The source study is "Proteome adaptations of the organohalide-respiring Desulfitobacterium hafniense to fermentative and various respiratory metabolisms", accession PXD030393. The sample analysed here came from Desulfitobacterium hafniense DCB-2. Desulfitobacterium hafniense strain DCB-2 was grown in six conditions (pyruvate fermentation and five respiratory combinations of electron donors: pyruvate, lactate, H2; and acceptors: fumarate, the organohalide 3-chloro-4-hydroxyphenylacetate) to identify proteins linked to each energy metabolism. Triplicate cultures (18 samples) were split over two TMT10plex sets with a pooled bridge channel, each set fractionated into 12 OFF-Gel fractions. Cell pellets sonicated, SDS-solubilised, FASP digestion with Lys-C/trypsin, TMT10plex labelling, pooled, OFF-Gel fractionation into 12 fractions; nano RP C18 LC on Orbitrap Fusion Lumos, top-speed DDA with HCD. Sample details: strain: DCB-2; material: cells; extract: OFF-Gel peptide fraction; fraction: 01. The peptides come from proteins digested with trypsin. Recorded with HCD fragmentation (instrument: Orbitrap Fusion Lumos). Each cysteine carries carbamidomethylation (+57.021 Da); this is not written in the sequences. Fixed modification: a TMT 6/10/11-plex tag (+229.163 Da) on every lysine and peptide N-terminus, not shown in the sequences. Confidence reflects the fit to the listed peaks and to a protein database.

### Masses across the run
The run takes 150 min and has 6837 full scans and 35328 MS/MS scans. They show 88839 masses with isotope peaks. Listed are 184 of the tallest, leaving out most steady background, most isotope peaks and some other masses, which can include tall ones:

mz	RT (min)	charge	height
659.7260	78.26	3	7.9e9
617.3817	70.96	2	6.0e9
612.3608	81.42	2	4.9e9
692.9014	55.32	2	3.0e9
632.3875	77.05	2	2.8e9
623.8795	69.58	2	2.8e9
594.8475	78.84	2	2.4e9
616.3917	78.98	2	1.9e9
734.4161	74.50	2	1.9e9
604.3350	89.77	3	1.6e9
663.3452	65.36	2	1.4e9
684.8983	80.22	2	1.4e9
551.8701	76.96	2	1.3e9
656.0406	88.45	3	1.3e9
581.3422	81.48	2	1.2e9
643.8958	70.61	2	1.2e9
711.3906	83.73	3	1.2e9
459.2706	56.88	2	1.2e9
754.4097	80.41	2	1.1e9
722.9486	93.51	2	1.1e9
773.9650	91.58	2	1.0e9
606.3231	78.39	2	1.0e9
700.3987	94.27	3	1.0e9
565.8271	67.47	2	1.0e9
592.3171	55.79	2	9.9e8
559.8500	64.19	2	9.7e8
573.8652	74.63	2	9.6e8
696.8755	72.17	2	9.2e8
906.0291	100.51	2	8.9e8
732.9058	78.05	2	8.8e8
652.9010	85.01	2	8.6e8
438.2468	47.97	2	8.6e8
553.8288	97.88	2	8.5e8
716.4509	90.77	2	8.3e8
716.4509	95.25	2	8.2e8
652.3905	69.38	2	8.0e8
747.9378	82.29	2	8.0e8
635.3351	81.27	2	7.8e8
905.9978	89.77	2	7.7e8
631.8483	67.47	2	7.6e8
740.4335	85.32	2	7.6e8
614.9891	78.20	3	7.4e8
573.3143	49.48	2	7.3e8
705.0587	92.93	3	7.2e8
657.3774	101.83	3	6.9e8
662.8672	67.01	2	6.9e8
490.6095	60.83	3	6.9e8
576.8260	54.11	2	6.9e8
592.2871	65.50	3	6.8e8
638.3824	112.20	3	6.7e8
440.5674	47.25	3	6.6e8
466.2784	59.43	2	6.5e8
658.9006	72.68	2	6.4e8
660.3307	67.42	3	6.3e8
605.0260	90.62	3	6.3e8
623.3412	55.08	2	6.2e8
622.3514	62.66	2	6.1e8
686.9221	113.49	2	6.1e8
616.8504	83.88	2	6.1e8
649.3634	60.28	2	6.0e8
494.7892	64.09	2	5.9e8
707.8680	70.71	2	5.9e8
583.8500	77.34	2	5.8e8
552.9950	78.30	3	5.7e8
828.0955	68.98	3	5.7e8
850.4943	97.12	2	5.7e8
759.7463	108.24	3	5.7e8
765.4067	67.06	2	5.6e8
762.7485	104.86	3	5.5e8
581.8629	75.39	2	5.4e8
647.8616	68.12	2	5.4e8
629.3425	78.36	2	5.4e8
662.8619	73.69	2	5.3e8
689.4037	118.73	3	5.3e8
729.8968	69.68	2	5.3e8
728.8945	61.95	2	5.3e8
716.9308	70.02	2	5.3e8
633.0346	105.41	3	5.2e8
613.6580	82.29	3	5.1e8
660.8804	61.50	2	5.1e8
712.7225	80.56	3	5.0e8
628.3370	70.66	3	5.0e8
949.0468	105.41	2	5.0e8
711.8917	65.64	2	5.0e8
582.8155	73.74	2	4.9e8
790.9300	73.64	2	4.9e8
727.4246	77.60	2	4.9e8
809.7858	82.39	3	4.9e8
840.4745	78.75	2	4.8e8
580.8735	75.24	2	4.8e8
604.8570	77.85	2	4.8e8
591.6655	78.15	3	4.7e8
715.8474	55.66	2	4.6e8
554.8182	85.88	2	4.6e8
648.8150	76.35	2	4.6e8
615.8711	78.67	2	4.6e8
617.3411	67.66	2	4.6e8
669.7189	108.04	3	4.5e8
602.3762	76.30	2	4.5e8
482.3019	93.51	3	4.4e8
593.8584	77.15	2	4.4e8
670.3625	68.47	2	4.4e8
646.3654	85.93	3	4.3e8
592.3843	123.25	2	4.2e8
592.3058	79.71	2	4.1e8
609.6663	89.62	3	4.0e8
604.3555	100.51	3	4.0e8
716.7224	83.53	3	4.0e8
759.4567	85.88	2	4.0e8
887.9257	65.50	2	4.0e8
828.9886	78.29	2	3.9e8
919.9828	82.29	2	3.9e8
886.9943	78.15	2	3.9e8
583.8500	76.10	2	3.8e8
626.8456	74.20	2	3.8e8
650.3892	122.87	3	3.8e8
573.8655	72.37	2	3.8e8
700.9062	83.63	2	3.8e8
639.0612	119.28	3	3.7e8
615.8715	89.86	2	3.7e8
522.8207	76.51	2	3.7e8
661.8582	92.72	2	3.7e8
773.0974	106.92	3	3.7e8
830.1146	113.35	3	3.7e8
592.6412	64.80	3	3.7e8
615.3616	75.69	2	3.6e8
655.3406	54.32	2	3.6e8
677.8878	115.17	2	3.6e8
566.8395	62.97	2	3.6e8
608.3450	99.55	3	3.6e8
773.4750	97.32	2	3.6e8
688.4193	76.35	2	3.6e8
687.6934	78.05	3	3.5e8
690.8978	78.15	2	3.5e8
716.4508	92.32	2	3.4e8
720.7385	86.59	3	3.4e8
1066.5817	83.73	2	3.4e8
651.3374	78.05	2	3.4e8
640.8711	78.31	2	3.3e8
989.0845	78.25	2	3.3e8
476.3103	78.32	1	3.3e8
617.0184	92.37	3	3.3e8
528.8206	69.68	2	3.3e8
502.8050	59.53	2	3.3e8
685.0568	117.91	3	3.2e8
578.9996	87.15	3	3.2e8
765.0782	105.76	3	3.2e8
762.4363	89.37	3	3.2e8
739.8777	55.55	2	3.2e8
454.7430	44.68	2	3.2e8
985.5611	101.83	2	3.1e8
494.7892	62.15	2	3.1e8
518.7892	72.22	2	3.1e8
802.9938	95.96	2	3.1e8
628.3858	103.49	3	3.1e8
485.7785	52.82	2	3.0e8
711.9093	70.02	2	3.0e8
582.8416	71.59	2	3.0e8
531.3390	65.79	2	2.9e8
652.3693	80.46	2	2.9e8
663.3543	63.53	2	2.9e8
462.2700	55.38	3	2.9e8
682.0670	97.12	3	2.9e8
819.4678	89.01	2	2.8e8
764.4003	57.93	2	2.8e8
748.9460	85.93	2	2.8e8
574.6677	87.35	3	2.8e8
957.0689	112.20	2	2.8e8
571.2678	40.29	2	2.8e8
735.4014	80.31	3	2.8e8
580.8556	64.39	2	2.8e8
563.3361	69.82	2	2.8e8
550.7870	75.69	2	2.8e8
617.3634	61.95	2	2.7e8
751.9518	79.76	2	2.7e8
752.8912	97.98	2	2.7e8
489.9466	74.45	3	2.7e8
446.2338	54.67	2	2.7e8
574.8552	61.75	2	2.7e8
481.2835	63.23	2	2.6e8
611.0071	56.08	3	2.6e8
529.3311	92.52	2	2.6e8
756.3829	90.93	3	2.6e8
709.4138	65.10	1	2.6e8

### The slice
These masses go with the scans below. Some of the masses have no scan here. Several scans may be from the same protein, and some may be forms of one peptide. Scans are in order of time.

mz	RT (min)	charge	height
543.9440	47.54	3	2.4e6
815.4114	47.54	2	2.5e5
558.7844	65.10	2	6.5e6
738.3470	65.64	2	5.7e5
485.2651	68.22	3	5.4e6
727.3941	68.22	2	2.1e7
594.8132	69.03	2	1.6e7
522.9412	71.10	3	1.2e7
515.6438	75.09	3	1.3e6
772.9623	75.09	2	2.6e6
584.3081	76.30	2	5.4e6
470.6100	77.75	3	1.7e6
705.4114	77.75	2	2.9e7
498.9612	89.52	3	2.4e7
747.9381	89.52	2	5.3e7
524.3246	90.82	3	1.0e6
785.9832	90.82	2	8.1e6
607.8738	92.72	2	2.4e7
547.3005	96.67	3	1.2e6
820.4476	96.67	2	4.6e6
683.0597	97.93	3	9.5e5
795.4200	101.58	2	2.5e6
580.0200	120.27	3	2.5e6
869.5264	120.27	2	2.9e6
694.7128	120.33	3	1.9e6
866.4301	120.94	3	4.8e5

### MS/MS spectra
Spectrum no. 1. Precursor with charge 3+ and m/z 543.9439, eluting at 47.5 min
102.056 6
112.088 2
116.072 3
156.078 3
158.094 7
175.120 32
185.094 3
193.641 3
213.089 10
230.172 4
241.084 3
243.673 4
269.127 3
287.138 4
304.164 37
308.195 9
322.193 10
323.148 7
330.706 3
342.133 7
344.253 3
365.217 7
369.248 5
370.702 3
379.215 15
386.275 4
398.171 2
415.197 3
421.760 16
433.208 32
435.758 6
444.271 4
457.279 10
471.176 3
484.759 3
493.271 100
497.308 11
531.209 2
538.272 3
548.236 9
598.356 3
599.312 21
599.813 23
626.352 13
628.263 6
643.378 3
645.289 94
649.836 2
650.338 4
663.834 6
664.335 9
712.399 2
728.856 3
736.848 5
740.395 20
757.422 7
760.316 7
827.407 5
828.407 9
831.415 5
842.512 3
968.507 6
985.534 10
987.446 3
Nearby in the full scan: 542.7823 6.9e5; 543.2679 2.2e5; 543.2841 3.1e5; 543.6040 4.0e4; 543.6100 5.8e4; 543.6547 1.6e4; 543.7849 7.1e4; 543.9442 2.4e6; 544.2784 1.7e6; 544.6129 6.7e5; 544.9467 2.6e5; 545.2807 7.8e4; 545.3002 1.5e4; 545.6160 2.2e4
Suggested sequence: RQENLDPDEER, 0.99
Source protein: Uncharacterized protein (Dhaf_2661, B8FW75)
Explained peaks:
102.06 immonium E
112.09 immonium R-NH3
158.09 y1-NH3
175.12 y1
185.09 int. DP-CO
193.64 b1²⁺
213.09 int. DP
230.17 intact tag
287.14 y2-NH3
304.16 y2
322.19 b3²⁺
323.15 y5²⁺
342.13 int. PDE
370.70 b4-NH3²⁺
379.22 b4²⁺
386.28 b1
415.20 y3-H2O
433.21 y3
435.76 b5²⁺
471.18 int. PDEE
484.76 b6-NH3²⁺
493.27 b6²⁺
497.31 b2-NH3
531.21 y4-NH3
538.27 p-NH3³⁺
548.24 y4
599.31 b8²⁺
599.81 b8²⁺ 13C
626.35 b3-NH3
628.26 y5-NH3
643.38 b3
645.29 y5
663.83 b9²⁺
664.34 b9²⁺ 13C
740.40 b4-NH3
757.42 b4
760.32 y6
968.51 b6-NH3
985.53 b6
987.45 y8

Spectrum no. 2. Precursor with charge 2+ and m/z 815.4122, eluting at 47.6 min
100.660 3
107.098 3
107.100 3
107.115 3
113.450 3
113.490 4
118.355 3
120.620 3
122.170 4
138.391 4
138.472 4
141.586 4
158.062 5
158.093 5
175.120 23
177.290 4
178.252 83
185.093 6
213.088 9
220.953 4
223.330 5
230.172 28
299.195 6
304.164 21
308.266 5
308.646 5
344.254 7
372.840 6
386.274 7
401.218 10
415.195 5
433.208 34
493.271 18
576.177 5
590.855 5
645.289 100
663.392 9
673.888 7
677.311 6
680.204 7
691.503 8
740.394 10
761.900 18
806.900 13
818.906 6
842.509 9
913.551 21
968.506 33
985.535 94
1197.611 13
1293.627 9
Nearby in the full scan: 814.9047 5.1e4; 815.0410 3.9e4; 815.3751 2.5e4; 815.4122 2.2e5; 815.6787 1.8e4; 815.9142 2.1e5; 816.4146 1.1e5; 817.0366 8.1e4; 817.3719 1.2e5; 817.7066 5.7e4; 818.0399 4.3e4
The same neutral mass as scan 1, in a different charge state and at about the same time. Shared peaks include that scan's b1, b6, b6²⁺, y1, y2, y3 and y5.
Suggested sequence: RQENLDPDEER, 0.99
Source protein: Uncharacterized protein (Dhaf_2661, B8FW75)
Explained peaks:
158.09 y1-NH3
175.12 y1
185.09 int. DP-CO
213.09 int. DP
230.17 intact tag
304.16 y2
386.27 b1
415.20 y3-H2O
433.21 y3
493.27 b6²⁺
645.29 y5
740.39 b4-NH3
806.90 p-NH3²⁺
968.51 b6-NH3
985.54 b6
1197.61 b8

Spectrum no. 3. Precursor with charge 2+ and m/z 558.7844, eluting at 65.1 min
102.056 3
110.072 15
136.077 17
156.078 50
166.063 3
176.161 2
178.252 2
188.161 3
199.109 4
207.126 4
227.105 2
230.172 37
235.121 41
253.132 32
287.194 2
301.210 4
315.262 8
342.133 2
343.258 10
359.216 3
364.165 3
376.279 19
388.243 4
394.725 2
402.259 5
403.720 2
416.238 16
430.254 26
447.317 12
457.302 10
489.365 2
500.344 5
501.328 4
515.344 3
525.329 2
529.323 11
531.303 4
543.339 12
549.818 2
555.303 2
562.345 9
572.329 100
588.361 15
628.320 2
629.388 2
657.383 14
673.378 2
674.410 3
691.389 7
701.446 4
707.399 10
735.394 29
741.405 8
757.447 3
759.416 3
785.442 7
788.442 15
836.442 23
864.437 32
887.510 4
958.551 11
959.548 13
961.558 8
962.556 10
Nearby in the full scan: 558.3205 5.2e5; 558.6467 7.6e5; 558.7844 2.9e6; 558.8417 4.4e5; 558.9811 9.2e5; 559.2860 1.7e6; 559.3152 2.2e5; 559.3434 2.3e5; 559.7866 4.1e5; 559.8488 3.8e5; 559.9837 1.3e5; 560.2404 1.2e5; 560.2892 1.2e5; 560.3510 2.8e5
Suggested sequence: INDYEPH, 0.98
Source protein: Extracellular solute-binding protein family 5 (Dhaf_0337, B8G0Y5)
Explained peaks:
102.06 immonium E
110.07 immonium H
136.08 immonium Y
156.08 y1
199.11 int. EP-CO
227.11 int. EP
230.17 intact tag
235.12 y2-H2O
253.13 y2
315.26 a1
343.26 b1
364.17 y3-H2O
457.30 b2
555.30 b3-NH3
572.33 b3
707.40 a4
735.39 b4
836.44 a5
864.44 b5

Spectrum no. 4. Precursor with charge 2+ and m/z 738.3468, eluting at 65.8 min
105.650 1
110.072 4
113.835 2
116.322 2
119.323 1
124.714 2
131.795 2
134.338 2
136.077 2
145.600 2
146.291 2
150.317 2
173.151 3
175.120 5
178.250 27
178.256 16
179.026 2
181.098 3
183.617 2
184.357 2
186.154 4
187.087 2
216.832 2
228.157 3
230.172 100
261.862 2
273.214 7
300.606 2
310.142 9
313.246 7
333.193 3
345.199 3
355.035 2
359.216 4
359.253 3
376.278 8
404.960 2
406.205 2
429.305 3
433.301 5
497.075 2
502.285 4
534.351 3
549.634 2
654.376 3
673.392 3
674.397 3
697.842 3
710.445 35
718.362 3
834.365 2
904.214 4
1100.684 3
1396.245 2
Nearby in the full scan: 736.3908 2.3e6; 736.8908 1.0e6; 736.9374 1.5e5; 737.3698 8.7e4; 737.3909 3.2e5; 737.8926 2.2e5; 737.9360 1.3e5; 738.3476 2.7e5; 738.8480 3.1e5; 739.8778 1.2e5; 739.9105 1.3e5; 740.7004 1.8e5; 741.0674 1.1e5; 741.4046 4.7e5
Suggested sequence: not identified

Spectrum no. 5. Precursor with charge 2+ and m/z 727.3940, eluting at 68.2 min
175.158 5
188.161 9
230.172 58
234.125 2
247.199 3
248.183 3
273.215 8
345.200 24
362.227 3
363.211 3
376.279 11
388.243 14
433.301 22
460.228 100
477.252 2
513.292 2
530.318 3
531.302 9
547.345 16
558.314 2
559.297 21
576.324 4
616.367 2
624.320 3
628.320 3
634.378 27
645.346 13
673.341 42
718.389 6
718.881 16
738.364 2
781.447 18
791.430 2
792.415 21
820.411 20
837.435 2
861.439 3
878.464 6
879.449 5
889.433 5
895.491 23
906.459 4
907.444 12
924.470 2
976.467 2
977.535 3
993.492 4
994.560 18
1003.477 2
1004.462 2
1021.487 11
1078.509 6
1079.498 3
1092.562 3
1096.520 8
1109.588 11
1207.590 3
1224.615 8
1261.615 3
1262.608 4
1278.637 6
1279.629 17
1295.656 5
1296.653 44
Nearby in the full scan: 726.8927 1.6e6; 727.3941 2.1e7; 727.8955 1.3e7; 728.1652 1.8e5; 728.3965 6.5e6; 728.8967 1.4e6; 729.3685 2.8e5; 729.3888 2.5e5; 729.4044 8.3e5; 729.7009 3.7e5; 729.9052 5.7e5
Suggested sequence: DDVNFSNGK, 0.99
Source protein: Extracellular solute-binding protein family 5 (Dhaf_0337, B8G0Y5)
Explained peaks:
230.17 intact tag
345.20 b1
376.28 y1
433.30 y2
460.23 b2
530.32 y3-NH3
531.30 a3
547.35 y3
559.30 b3
616.37 y4-H2O
634.38 y4
645.35 a4
673.34 b4
718.39 p-H2O²⁺
718.88 p-NH3²⁺
781.45 y5
792.42 a5
820.41 b5
878.46 y6-NH3
879.45 a6
889.43 b6-H2O
895.49 y6
907.44 b6
977.54 y7-NH3
993.49 a7
994.56 y7
1003.48 b7-H2O
1004.46 b7-NH3
1021.49 b7
1078.51 b8
1092.56 y8-NH3
1109.59 y8

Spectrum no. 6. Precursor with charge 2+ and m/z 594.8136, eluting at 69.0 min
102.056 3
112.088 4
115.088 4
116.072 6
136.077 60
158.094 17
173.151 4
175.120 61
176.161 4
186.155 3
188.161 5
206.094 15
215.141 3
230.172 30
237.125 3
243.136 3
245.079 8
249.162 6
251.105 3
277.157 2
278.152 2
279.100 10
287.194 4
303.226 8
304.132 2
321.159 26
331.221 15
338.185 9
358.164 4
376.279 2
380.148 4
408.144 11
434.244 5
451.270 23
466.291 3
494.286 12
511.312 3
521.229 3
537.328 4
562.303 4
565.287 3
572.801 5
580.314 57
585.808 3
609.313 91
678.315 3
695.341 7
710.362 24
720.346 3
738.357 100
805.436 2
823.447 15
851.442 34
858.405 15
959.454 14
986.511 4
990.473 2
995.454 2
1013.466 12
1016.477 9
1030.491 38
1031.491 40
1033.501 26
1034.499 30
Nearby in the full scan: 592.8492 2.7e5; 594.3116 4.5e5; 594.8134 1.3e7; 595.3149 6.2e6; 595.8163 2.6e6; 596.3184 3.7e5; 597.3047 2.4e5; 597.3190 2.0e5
Suggested sequence: TYDELYR, 0.99
Source protein: Diguanylate cyclase (Dhaf_3290, B8G2F8)
Explained peaks:
102.06 immonium E
112.09 immonium R-NH3
136.08 immonium Y
158.09 y1-NH3
175.12 y1
215.14 int. EL-CO
230.17 intact tag
243.14 int. EL
245.08 int. DE
249.16 int. LY-CO
251.11 int. YD-CO
277.16 int. LY
279.10 int. YD
303.23 a1
321.16 y2-NH3
331.22 b1
338.19 y2
358.16 int. DEL
408.14 int. YDE
434.24 y3-NH3
451.27 y3
466.29 a2
494.29 b2
521.23 int. YDEL
562.30 y4-H2O
580.31 y4
585.81 p-H2O²⁺
609.31 b3
678.32 y5-NH3
695.34 y5
710.36 a4
720.35 b4-H2O
738.36 b4
823.45 a5
851.44 b5
858.41 y6

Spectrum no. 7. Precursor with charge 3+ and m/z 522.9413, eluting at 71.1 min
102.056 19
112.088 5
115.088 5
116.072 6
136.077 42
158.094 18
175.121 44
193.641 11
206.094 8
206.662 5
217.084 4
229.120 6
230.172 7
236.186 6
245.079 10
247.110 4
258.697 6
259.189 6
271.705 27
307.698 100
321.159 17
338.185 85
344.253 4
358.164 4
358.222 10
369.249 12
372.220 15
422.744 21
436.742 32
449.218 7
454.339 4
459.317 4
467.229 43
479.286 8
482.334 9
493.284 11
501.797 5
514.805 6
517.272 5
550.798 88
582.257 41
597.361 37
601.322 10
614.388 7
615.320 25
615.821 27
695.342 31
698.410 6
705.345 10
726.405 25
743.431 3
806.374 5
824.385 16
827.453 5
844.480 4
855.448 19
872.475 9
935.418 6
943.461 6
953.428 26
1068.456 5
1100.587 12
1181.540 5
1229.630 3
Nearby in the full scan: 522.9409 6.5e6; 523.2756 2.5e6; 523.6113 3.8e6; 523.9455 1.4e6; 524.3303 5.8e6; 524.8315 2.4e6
Suggested sequence: RLDEELDEYR, 0.99
Source protein: Uncharacterized protein (Dhaf_2661, B8FW75)
Explained peaks:
102.06 immonium E
112.09 immonium R-NH3
136.08 immonium Y
158.09 y1-NH3
175.12 y1
193.64 b1²⁺
217.08 int. DE-CO
229.12 int. LD
230.17 intact tag
245.08 int. DE
307.70 b3²⁺
321.16 y2-NH3
338.19 y2
358.16 int. LDE
372.22 b4²⁺
436.74 b5²⁺
449.22 y3-H2O
467.23 y3
482.33 b2-NH3
493.28 b6²⁺
550.80 b7²⁺
582.26 y4
597.36 b3-NH3
614.39 b3
615.32 b8²⁺
615.82 b8²⁺ 13C
695.34 y5
726.41 b4-NH3
743.43 b4
806.37 y6-H2O
824.39 y6
844.48 a5
855.45 b5-NH3
872.48 b5
935.42 y7-H2O
953.43 y7
1068.46 y8
1100.59 b7
1181.54 y9
1229.63 b8

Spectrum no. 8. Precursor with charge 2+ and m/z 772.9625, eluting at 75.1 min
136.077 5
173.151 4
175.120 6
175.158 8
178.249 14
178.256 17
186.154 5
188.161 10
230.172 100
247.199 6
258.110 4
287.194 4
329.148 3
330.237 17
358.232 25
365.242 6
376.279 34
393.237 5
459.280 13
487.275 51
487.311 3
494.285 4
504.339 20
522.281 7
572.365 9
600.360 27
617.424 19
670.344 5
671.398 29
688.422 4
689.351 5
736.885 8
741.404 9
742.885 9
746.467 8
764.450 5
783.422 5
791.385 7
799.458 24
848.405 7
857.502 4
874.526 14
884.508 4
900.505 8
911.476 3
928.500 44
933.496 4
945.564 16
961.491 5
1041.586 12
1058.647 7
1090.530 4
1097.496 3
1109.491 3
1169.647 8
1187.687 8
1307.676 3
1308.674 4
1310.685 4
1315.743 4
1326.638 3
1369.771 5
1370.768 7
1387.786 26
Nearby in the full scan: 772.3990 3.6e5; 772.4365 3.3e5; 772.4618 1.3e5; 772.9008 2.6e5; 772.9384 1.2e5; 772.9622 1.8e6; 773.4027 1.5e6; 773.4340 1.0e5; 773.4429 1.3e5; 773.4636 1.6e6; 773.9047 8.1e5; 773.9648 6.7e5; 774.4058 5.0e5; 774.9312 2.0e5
Suggested sequence: QELAQEIQK, 0.99
Source protein: Extracellular solute-binding protein family 5 (Dhaf_0337, B8G0Y5)
Explained peaks:
230.17 intact tag
258.11 int. QE
329.15 int. AQE
330.24 a1
358.23 b1
376.28 y1
459.28 a2
487.28 b2
487.31 y2-NH3
504.34 y2
572.37 a3
600.36 b3
617.42 y3
671.40 b4
746.47 y4
764.45 p-NH3²⁺
799.46 b5
857.50 y5-NH3
874.53 y5
900.51 a6
911.48 b6-NH3
928.50 b6
945.56 y6
1041.59 b7
1058.65 y7
1169.65 b8
1187.69 y8

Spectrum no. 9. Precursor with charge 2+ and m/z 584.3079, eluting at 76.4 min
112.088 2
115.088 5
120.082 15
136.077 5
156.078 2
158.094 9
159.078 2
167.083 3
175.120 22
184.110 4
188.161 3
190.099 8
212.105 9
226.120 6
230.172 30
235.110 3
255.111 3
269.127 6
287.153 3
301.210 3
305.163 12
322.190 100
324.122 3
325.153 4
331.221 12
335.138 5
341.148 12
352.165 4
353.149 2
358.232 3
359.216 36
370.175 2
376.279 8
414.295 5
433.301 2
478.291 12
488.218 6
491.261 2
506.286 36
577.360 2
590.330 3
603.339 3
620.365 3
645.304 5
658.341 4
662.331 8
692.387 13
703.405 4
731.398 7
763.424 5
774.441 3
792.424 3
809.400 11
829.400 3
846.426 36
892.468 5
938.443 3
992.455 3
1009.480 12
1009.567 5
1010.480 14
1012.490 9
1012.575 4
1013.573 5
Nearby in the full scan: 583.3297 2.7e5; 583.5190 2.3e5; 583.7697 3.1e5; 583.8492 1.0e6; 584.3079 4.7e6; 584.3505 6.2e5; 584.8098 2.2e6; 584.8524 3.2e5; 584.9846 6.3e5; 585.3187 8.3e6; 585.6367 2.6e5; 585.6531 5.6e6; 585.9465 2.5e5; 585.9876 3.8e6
Suggested sequence: EFPQDFR, 0.99
Source protein: Diguanylate cyclase (Dhaf_3290, B8G2F8)
Explained peaks:
112.09 immonium R-NH3
120.08 immonium F
158.09 y1-NH3
175.12 y1
226.12 int. PQ
230.17 intact tag
305.16 y2-NH3
322.19 y2
331.22 a1
341.15 int. PQD
359.22 b1
478.29 a2
488.22 int. FPQD
506.29 b2
603.34 b3
645.30 y5-NH3
662.33 y5
703.41 a4
731.40 b4
809.40 y6
829.40 b5-NH3
846.43 b5

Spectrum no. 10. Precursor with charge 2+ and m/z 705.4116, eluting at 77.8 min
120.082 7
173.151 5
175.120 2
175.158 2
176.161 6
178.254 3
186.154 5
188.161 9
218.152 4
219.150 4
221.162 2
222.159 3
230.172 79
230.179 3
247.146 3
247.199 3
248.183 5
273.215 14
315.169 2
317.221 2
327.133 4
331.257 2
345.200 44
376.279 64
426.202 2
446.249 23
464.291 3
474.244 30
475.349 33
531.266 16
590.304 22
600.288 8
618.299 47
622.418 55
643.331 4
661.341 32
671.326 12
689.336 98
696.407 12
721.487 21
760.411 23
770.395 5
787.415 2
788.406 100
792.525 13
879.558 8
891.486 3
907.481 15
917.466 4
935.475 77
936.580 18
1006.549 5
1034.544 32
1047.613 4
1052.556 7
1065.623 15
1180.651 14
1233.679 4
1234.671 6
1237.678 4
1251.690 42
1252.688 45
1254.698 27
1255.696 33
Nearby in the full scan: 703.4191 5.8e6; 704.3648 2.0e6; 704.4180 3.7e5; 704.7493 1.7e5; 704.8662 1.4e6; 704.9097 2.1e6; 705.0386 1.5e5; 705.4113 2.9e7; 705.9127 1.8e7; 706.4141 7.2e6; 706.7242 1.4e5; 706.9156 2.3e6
Suggested sequence: DEGSAVFVK, 0.99
Source protein: Diguanylate cyclase (Dhaf_3290, B8G2F8)
Explained peaks:
120.08 immonium F
219.15 int. VF-CO
230.17 intact tag
247.15 int. VF
315.17 int. GSAV
345.20 b1
376.28 y1
446.25 a2
474.24 b2
475.35 y2
531.27 b3
590.30 a4
600.29 b4-H2O
618.30 b4
622.42 y3
661.34 a5
671.33 b5-H2O
689.34 b5
696.41 p-H2O²⁺
721.49 y4
760.41 a6
770.40 b6-H2O
788.41 b6
792.53 y5
879.56 y6
907.48 a7
917.47 b7-H2O
935.48 b7
936.58 y7
1006.55 a8
1034.54 b8
1047.61 y8-H2O
1065.62 y8

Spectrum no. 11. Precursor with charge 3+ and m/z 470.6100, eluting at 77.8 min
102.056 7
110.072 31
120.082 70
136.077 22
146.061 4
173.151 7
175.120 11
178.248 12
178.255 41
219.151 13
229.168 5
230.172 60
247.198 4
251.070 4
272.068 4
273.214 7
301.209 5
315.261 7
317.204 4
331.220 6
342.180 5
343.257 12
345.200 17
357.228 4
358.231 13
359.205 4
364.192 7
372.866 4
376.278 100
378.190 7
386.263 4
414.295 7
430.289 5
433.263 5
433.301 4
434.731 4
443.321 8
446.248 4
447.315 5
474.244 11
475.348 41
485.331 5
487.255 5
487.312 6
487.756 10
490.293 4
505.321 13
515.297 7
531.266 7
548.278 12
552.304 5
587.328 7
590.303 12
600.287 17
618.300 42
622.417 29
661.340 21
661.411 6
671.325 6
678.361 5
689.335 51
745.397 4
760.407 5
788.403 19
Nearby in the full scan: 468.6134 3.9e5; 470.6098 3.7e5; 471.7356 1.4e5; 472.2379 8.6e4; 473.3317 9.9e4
The same neutral mass as scan 10, in a different charge state and at about the same time. Recurring here: scan 10's b2, b3, b4, b5, b6, y1, y2 and y3.
Suggested sequence: DEGSAVFVK, 0.99
Source protein: Diguanylate cyclase (Dhaf_3290, B8G2F8)
Explained peaks:
102.06 immonium E
120.08 immonium F
230.17 intact tag
317.20 a1
345.20 b1
376.28 y1
446.25 a2
474.24 b2
475.35 y2
531.27 b3
590.30 a4
600.29 b4-H2O
618.30 b4
622.42 y3
661.34 a5
671.33 b5-H2O
689.34 b5
760.41 a6
788.40 b6

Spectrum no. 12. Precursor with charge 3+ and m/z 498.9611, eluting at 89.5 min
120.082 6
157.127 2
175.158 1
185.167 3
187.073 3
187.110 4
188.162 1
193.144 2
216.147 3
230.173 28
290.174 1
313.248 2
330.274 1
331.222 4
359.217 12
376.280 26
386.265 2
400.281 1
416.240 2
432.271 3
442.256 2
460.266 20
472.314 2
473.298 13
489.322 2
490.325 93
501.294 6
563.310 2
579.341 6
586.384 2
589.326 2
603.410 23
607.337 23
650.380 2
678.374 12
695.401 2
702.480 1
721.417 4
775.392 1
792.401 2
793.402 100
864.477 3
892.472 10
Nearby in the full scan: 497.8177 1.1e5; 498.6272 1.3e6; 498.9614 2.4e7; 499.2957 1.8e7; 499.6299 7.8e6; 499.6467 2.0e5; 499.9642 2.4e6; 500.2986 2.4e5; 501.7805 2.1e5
Suggested sequence: ETFADVINK, 0.99
Source protein: Extracellular solute-binding protein family 5 (Dhaf_0337, B8G0Y5)
Explained peaks:
120.08 immonium F
187.07 int. AD
230.17 intact tag
331.22 a1
359.22 b1
376.28 y1
432.27 a2
442.26 b2-H2O
460.27 b2
472.31 y2-H2O
473.30 y2-NH3
490.33 y2
579.34 a3
586.38 y3-NH3
589.33 b3-H2O
603.41 y3
607.34 b3
650.38 a4
678.37 b4
702.48 y4
775.39 b5-H2O
793.40 b5
864.48 a6
892.47 b6

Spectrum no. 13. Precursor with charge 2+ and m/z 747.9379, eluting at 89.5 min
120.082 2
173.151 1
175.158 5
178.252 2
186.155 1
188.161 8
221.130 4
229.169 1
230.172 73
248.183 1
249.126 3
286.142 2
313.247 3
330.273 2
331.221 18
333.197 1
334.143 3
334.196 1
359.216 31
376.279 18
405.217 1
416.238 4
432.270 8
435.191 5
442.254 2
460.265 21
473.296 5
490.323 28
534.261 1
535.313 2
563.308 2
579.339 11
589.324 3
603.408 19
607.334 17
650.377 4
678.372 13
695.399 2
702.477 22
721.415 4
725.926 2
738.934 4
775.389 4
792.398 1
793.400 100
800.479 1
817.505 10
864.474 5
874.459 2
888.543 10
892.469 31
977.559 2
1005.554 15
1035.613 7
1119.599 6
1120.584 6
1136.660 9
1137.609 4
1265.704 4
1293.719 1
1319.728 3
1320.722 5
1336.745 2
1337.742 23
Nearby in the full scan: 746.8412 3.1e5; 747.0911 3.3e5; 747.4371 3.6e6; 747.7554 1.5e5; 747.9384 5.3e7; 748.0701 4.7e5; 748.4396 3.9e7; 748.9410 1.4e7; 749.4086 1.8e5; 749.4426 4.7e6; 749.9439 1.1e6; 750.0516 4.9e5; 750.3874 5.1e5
The same neutral mass as scan 12, in a different charge state and at about the same time. Shared peaks include that scan's b3, b4, b5, b6, y1, y2, y3 and y4.
Suggested sequence: ETFADVINK, 0.99
Source protein: Extracellular solute-binding protein family 5 (Dhaf_0337, B8G0Y5)
Explained peaks:
120.08 immonium F
221.13 int. TF-CO
230.17 intact tag
249.13 int. TF
286.14 int. ADV
331.22 a1
334.14 int. FAD
359.22 b1
376.28 y1
432.27 a2
435.19 int. TFAD
442.25 b2-H2O
460.27 b2
473.30 y2-NH3
490.32 y2
579.34 a3
589.32 b3-H2O
603.41 y3
607.33 b3
650.38 a4
678.37 b4
702.48 y4
738.93 p-H2O²⁺
775.39 b5-H2O
793.40 b5
800.48 y5-NH3
817.51 y5
864.47 a6
874.46 b6-H2O
888.54 y6
892.47 b6
977.56 a7
1005.55 b7
1035.61 y7
1119.60 b8
1136.66 y8

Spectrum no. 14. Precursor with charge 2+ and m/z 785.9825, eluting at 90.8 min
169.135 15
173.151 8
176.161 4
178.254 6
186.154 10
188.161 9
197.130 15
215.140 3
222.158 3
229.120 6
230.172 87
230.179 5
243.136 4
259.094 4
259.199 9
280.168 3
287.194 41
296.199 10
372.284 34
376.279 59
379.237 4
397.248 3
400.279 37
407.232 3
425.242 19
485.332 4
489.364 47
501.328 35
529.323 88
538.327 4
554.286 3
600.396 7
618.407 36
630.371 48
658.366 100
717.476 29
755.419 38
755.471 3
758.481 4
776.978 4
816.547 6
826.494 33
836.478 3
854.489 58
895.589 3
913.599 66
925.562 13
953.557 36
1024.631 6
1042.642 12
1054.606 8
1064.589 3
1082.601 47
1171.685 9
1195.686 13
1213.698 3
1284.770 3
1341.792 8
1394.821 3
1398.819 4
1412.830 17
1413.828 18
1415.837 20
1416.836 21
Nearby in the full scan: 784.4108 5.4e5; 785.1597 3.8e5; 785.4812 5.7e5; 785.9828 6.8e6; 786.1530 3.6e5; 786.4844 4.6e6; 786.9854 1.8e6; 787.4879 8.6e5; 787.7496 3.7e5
Suggested sequence: GLEEPVVEIK, 0.99
Source protein: Signal transduction histidine kinase regulating citrate/malate metabolism (Dhaf_4335, B8FUS0)
Explained peaks:
169.14 int. PV-CO
197.13 int. PV
215.14 int. LE-CO
229.12 int. VE
230.17 intact tag
243.14 int. LE
259.09 int. EE
259.20 a1
287.19 b1
296.20 int. PVV
372.28 a2
376.28 y1
400.28 b2
425.24 int. EPVV
489.36 y2
501.33 a3
529.32 b3
538.33 int. PVVEI
600.40 y3-H2O
618.41 y3
630.37 a4
658.37 b4
717.48 y4
755.42 b5
776.98 p-H2O²⁺
816.55 y5
826.49 a6
836.48 b6-H2O
854.49 b6
895.59 y6-H2O
913.60 y6
925.56 a7
953.56 b7
1024.63 y7-H2O
1042.64 y7
1054.61 a8
1064.59 b8-H2O
1082.60 b8
1171.69 y8
1195.69 b9
1284.77 y9

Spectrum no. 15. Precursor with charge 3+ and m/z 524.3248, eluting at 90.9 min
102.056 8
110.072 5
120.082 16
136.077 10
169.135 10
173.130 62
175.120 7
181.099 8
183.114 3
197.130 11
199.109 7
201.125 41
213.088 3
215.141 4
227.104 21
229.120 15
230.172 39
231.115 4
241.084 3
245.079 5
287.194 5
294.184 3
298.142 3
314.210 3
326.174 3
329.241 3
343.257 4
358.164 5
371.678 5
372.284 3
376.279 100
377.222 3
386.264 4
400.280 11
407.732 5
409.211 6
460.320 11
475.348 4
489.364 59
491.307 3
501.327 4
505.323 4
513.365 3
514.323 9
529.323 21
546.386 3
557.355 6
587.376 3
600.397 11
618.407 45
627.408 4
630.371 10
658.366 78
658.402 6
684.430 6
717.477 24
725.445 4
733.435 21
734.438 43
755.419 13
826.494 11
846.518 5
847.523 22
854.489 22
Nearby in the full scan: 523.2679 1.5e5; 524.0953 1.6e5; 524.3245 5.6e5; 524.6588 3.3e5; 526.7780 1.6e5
The same neutral mass as scan 14, at another charge and at about the same time. The peaks in common include scan 14's b3, b4, b5, b6, y1, y2, y3 and y4.
Suggested sequence: GLEEPVVEIK, 0.99
Source protein: Signal transduction histidine kinase regulating citrate/malate metabolism (Dhaf_4335, B8FUS0)
Explained peaks:
102.06 immonium E
169.14 int. PV-CO
197.13 int. PV
199.11 int. EP-CO
201.13 int. VE-CO
227.10 int. EP
229.12 int. VE
230.17 intact tag
287.19 b1
326.17 int. EPV
372.28 a2
376.28 y1
400.28 b2
489.36 y2
501.33 a3
529.32 b3
600.40 y3-H2O
618.41 y3
630.37 a4
658.37 b4
717.48 y4
755.42 b5
826.49 a6
854.49 b6

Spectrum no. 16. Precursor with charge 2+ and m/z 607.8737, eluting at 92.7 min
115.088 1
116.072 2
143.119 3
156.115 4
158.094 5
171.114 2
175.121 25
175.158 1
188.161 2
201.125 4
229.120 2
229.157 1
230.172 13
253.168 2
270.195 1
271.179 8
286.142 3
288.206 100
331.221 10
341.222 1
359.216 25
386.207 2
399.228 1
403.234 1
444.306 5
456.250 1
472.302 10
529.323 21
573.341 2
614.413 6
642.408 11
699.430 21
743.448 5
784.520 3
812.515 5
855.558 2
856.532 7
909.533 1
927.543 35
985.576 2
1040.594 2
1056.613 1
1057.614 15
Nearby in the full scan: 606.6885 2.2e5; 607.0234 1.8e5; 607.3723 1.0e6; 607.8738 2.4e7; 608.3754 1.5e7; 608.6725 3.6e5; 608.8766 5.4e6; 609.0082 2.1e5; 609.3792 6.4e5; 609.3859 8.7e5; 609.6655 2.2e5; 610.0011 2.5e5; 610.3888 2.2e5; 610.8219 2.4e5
Suggested sequence: EIGIGIDIR, 0.99
Source protein: Extracellular solute-binding protein family 5 (Dhaf_0337, B8G0Y5)
Explained peaks:
143.12 int. IG-CO
158.09 y1-NH3
171.11 int. IG
175.12 y1
201.13 int. ID-CO
229.12 int. ID
230.17 intact tag
270.20 y2-H2O
271.18 y2-NH3
286.14 int. GID
288.21 y2
331.22 a1
341.22 int. IGIG
359.22 b1
386.21 y3-NH3
399.23 int. IGID
403.23 y3
444.31 a2
472.30 b2
529.32 b3
573.34 y5
614.41 a4
642.41 b4
699.43 b5
743.45 y7
784.52 a6
812.52 b6
856.53 y8
909.53 b7-H2O
927.54 b7

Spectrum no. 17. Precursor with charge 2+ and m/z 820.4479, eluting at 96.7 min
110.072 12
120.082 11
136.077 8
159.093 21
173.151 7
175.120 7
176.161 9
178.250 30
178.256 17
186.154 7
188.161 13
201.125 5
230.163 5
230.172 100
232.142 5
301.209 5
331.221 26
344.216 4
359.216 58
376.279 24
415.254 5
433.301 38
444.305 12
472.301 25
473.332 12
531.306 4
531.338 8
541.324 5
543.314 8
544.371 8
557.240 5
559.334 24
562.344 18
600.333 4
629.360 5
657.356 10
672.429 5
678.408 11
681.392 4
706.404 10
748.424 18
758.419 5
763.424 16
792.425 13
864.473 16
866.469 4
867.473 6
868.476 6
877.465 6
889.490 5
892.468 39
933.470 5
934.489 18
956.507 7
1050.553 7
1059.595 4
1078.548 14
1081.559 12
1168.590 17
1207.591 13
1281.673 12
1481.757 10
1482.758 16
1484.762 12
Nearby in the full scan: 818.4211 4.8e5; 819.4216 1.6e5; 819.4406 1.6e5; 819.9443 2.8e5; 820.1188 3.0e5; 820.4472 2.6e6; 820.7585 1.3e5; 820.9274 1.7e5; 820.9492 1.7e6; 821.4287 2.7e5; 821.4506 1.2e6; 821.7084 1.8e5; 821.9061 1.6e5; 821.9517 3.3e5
Suggested sequence: ELSFGEWEGK, 0.99
Source protein: Phosphoglycerate mutase (Dhaf_2989, B8FYT9)
Explained peaks:
120.08 immonium F
159.09 immonium W
201.13 int. LS
230.17 intact tag
331.22 a1
359.22 b1
376.28 y1
433.30 y2
444.31 a2
472.30 b2
531.34 a3
541.32 b3-H2O
559.33 b3
562.34 y3
678.41 a4
706.40 b4
748.42 y4
763.42 b5
864.47 a6
877.47 y5
892.47 b6
934.49 y6
1050.55 a7
1078.55 b7
1081.56 y7
1168.59 y8
1207.59 b8
1281.67 y9

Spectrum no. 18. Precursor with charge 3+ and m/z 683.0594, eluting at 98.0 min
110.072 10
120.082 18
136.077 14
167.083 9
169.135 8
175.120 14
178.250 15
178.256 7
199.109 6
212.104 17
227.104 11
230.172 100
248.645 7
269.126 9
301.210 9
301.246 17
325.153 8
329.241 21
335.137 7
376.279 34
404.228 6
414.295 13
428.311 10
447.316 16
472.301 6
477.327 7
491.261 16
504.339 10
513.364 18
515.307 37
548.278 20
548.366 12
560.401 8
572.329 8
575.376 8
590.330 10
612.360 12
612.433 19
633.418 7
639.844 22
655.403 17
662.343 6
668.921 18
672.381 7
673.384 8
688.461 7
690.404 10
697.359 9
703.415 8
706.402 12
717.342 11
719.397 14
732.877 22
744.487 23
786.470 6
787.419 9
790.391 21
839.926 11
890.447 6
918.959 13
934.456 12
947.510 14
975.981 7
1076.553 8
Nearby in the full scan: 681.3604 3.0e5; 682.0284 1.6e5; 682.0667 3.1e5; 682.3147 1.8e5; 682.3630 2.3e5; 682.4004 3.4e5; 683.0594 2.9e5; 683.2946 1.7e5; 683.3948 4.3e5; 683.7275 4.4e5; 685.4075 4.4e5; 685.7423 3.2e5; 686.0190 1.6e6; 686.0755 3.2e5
Suggested sequence: VGEGFLDEQVPVATK, 0.99
Source protein: histidine kinase (Dhaf_1366, B8G2A4)
Explained peaks:
120.08 immonium F
230.17 intact tag
301.25 a1
329.24 b1
376.28 y1
477.33 y2
515.31 b3
548.37 y3
572.33 b4
719.40 b5
744.49 y5
947.51 b7
1076.55 b8

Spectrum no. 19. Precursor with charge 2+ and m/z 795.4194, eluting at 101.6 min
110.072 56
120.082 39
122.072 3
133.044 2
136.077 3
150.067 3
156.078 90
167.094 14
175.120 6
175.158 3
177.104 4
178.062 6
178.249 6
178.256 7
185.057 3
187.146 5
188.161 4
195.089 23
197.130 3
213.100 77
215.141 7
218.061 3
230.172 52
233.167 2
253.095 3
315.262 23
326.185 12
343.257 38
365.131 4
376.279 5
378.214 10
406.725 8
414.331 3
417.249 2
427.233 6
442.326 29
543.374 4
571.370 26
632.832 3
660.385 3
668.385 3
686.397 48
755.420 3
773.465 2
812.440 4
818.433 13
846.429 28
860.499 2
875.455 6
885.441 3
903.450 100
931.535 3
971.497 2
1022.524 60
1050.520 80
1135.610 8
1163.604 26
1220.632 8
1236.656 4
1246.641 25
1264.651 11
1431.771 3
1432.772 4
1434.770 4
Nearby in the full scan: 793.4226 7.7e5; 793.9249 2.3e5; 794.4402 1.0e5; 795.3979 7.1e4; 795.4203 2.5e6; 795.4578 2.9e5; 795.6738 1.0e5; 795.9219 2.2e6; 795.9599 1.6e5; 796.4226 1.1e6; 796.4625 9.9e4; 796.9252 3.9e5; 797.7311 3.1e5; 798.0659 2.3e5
Suggested sequence: IVEDCGFLTIGH, 0.99
Source protein: Extracellular solute-binding protein family 5 (Dhaf_0337, B8G0Y5)
Explained peaks:
110.07 immonium H
120.08 immonium F
133.04 immonium C(cam)
156.08 y1
187.15 int. LT-CO
195.09 y2-H2O
197.13 int. LT-H2O
213.10 y2
215.14 int. LT
218.06 int. CG
230.17 intact tag
315.26 a1
326.19 y3
343.26 b1
365.13 int. CGF
414.33 a2
427.23 y4
442.33 b2
543.37 a3
571.37 b3
668.39 b4-H2O
686.40 b4
818.43 a5
846.43 b5
875.46 a6
885.44 b6-H2O
903.45 b6
1022.52 a7
1050.52 b7
1135.61 a8
1163.60 b8
1236.66 a9
1246.64 b9-H2O
1264.65 b9
1434.77 b11

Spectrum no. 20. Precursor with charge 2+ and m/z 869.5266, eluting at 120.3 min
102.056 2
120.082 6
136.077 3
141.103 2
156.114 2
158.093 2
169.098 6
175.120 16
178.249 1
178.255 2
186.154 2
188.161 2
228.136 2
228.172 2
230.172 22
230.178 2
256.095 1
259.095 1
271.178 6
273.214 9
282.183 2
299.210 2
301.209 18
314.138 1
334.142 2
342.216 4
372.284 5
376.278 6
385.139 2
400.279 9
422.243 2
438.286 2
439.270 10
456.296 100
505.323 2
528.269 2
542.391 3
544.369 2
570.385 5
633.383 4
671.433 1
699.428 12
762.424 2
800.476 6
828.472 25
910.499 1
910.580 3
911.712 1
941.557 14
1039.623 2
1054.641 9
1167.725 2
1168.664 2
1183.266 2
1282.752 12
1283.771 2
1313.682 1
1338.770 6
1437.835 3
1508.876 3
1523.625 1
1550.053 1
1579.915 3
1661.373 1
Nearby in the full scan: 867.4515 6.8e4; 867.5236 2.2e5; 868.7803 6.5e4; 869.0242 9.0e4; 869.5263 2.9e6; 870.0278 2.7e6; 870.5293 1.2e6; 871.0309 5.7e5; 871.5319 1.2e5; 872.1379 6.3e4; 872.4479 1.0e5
Suggested sequence: AVGIEEILLDPALR, 0.99
Source protein: Phosphoglycerate mutase (Dhaf_2989, B8FYT9)
Explained peaks:
102.06 immonium E
141.10 int. PA-CO
158.09 y1-NH3
169.10 int. PA
175.12 y1
230.17 intact tag
259.10 int. EE
271.18 y2-NH3
273.21 a1
282.18 int. PAL
301.21 b1
342.22 y3-NH3
372.28 a2
400.28 b2
438.29 y4-H2O
439.27 y4-NH3
456.30 y4
542.39 a4
570.39 b4
671.43 a5
699.43 b5
800.48 a6
828.47 b6
910.58 y8
941.56 b7
1039.62 y9
1054.64 b8
1167.73 b9
1168.66 y10
1282.75 b10
1338.77 y12
1437.84 y13

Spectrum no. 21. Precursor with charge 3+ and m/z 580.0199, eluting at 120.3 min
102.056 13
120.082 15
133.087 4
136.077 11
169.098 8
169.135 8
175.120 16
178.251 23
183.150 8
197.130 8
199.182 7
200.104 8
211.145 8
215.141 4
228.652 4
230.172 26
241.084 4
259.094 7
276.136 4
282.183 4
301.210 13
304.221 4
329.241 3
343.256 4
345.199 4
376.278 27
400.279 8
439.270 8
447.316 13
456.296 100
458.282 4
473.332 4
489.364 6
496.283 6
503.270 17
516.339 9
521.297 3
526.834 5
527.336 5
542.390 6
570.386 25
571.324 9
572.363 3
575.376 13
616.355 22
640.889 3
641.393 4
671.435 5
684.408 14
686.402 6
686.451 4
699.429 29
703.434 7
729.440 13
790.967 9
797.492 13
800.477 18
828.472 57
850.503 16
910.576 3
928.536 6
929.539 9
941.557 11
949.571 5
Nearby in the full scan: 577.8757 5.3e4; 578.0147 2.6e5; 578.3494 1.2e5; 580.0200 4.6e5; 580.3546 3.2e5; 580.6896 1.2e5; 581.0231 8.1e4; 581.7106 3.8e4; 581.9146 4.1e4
The same neutral mass as scan 20, at another charge and at about the same time. The peaks in common include that scan's b2, b4, b5, b6, b7, y1, y4 and y8.
Suggested sequence: AVGIEEILLDPALR, 0.99
Source protein: Phosphoglycerate mutase (Dhaf_2989, B8FYT9)
Explained peaks:
102.06 immonium E
169.10 int. PA
175.12 y1
228.65 y4²⁺
230.17 intact tag
241.08 int. EE-H2O
259.09 int. EE
282.18 int. PAL
301.21 b1
400.28 b2
439.27 y4-NH3
456.30 y4
542.39 a4
570.39 b4
571.32 y5
671.44 a5
684.41 y6
699.43 b5
797.49 y7
800.48 a6
828.47 b6
910.58 y8
941.56 b7

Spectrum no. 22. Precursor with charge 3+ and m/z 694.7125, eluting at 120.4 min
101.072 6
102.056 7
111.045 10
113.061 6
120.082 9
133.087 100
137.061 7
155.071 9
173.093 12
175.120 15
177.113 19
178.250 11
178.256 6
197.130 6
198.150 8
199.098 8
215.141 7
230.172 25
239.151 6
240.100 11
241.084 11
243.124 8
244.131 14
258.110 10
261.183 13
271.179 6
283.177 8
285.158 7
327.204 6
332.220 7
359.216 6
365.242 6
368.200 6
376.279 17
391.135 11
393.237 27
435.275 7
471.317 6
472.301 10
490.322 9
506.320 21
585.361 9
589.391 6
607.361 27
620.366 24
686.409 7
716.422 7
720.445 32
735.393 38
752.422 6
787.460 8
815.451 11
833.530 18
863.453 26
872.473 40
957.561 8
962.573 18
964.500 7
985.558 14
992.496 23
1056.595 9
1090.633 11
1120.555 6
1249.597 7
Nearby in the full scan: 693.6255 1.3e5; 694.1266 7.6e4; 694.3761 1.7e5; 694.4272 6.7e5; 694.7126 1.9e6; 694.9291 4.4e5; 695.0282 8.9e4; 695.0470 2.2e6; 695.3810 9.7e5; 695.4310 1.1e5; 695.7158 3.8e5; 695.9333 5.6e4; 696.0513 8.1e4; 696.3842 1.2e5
Suggested sequence: YLNDQEQEILTAFIR, 0.99
Source protein: Diguanylate cyclase (Dhaf_3290, B8G2F8)
Explained peaks:
101.07 immonium Q
102.06 immonium E
120.08 immonium F
175.12 y1
230.17 intact tag
271.18 y2-NH3
365.24 a1
393.24 b1
435.28 y3
506.32 b2
607.36 y5
620.37 b3
720.45 y6
735.39 b4
833.53 y7
863.45 b5
962.57 y8
964.50 a6
992.50 b6
1090.63 y9
1120.56 b7
1249.60 b8

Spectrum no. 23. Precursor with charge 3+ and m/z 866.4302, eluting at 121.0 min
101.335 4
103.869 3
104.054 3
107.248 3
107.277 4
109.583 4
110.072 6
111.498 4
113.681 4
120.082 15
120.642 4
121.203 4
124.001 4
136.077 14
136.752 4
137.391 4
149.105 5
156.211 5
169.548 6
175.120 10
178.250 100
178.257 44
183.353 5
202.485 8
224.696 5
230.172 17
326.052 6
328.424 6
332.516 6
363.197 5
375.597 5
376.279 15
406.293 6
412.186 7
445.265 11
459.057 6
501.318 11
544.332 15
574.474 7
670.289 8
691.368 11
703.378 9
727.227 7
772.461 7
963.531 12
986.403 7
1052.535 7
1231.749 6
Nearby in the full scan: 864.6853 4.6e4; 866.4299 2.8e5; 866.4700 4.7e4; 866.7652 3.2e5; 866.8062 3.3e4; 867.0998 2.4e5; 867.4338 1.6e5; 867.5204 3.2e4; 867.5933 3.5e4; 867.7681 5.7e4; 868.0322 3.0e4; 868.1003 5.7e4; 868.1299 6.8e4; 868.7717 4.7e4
Suggested sequence: SQVM[Oxidation]YFDFENQFLSDLNVR, 0.85; alternatively something unlisted, 0.15
Source protein: Extracellular solute-binding protein family 5 (Dhaf_0337, B8G0Y5)
Explained peaks:
104.05 immonium M
120.08 immonium F
136.08 immonium Y
175.12 y1
230.17 intact tag
445.27 b2
501.32 y4
544.33 b3
691.37 b4
703.38 y6
963.53 y8
1052.54 b7-CH4SO

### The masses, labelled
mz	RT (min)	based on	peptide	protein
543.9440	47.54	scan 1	RQENLDPDEER	Uncharacterized protein (B8FW75)
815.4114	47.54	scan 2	RQENLDPDEER	Uncharacterized protein (B8FW75)
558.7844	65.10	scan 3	INDYEPH	Extracellular solute-binding protein family 5 (B8G0Y5)
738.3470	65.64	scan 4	no label	-
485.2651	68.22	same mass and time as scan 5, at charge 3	DDVNFSNGK	Extracellular solute-binding protein family 5 (B8G0Y5)
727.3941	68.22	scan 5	DDVNFSNGK	Extracellular solute-binding protein family 5 (B8G0Y5)
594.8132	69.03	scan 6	TYDELYR	Diguanylate cyclase (B8G2F8)
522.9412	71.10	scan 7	RLDEELDEYR	Uncharacterized protein (B8FW75)
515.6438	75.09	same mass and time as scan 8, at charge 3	QELAQEIQK	Extracellular solute-binding protein family 5 (B8G0Y5)
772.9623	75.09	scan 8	QELAQEIQK	Extracellular solute-binding protein family 5 (B8G0Y5)
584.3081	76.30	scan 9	EFPQDFR	Diguanylate cyclase (B8G2F8)
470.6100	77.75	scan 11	DEGSAVFVK	Diguanylate cyclase (B8G2F8)
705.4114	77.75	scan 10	DEGSAVFVK	Diguanylate cyclase (B8G2F8)
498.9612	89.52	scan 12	ETFADVINK	Extracellular solute-binding protein family 5 (B8G0Y5)
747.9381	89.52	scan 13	ETFADVINK	Extracellular solute-binding protein family 5 (B8G0Y5)
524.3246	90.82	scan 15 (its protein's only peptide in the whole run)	GLEEPVVEIK	Signal transduction histidine kinase regulating citrate/malate metabolism (B8FUS0) (rests on one peptide)
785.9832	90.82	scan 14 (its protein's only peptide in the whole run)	GLEEPVVEIK	Signal transduction histidine kinase regulating citrate/malate metabolism (B8FUS0) (rests on one peptide)
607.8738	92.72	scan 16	EIGIGIDIR	Extracellular solute-binding protein family 5 (B8G0Y5)
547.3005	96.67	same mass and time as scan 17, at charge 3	ELSFGEWEGK	Phosphoglycerate mutase (B8FYT9)
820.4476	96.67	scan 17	ELSFGEWEGK	Phosphoglycerate mutase (B8FYT9)
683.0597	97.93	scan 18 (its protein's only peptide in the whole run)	VGEGFLDEQVPVATK	histidine kinase (B8G2A4) (rests on one peptide)
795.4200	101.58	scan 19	IVEDCGFLTIGH	Extracellular solute-binding protein family 5 (B8G0Y5)
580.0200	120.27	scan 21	AVGIEEILLDPALR	Phosphoglycerate mutase (B8FYT9)
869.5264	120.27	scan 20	AVGIEEILLDPALR	Phosphoglycerate mutase (B8FYT9)
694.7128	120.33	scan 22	YLNDQEQEILTAFIR	Diguanylate cyclase (B8G2F8)
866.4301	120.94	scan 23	SQVM[Oxidation]YFDFENQFLSDLNVR	Extracellular solute-binding protein family 5 (B8G0Y5)

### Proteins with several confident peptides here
- Scans 1, 2 and 7: 2 peptides of Uncharacterized protein (Dhaf_2661, B8FW75). These scans cover residues 35-45 and 76-85 of its 87 residues.
- Scans 3, 5, 8, 12, 13, 16, 19 and 23: 7 peptides of Extracellular solute-binding protein family 5 (Dhaf_0337, B8G0Y5). These scans cover residues 107-115, 271-289, 299-307, 388-403, 468-476 and 478-489 of its 521 residues.
- Scans 6, 9, 10, 11 and 22: 4 peptides of Diguanylate cyclase (Dhaf_3290, B8G2F8). These scans cover residues 85-91, 129-137, 285-299 and 447-453 of its 473 residues.
- Scans 17, 20 and 21: 2 peptides of Phosphoglycerate mutase (Dhaf_2989, B8FYT9). These scans cover residues 69-92 of its 217 residues.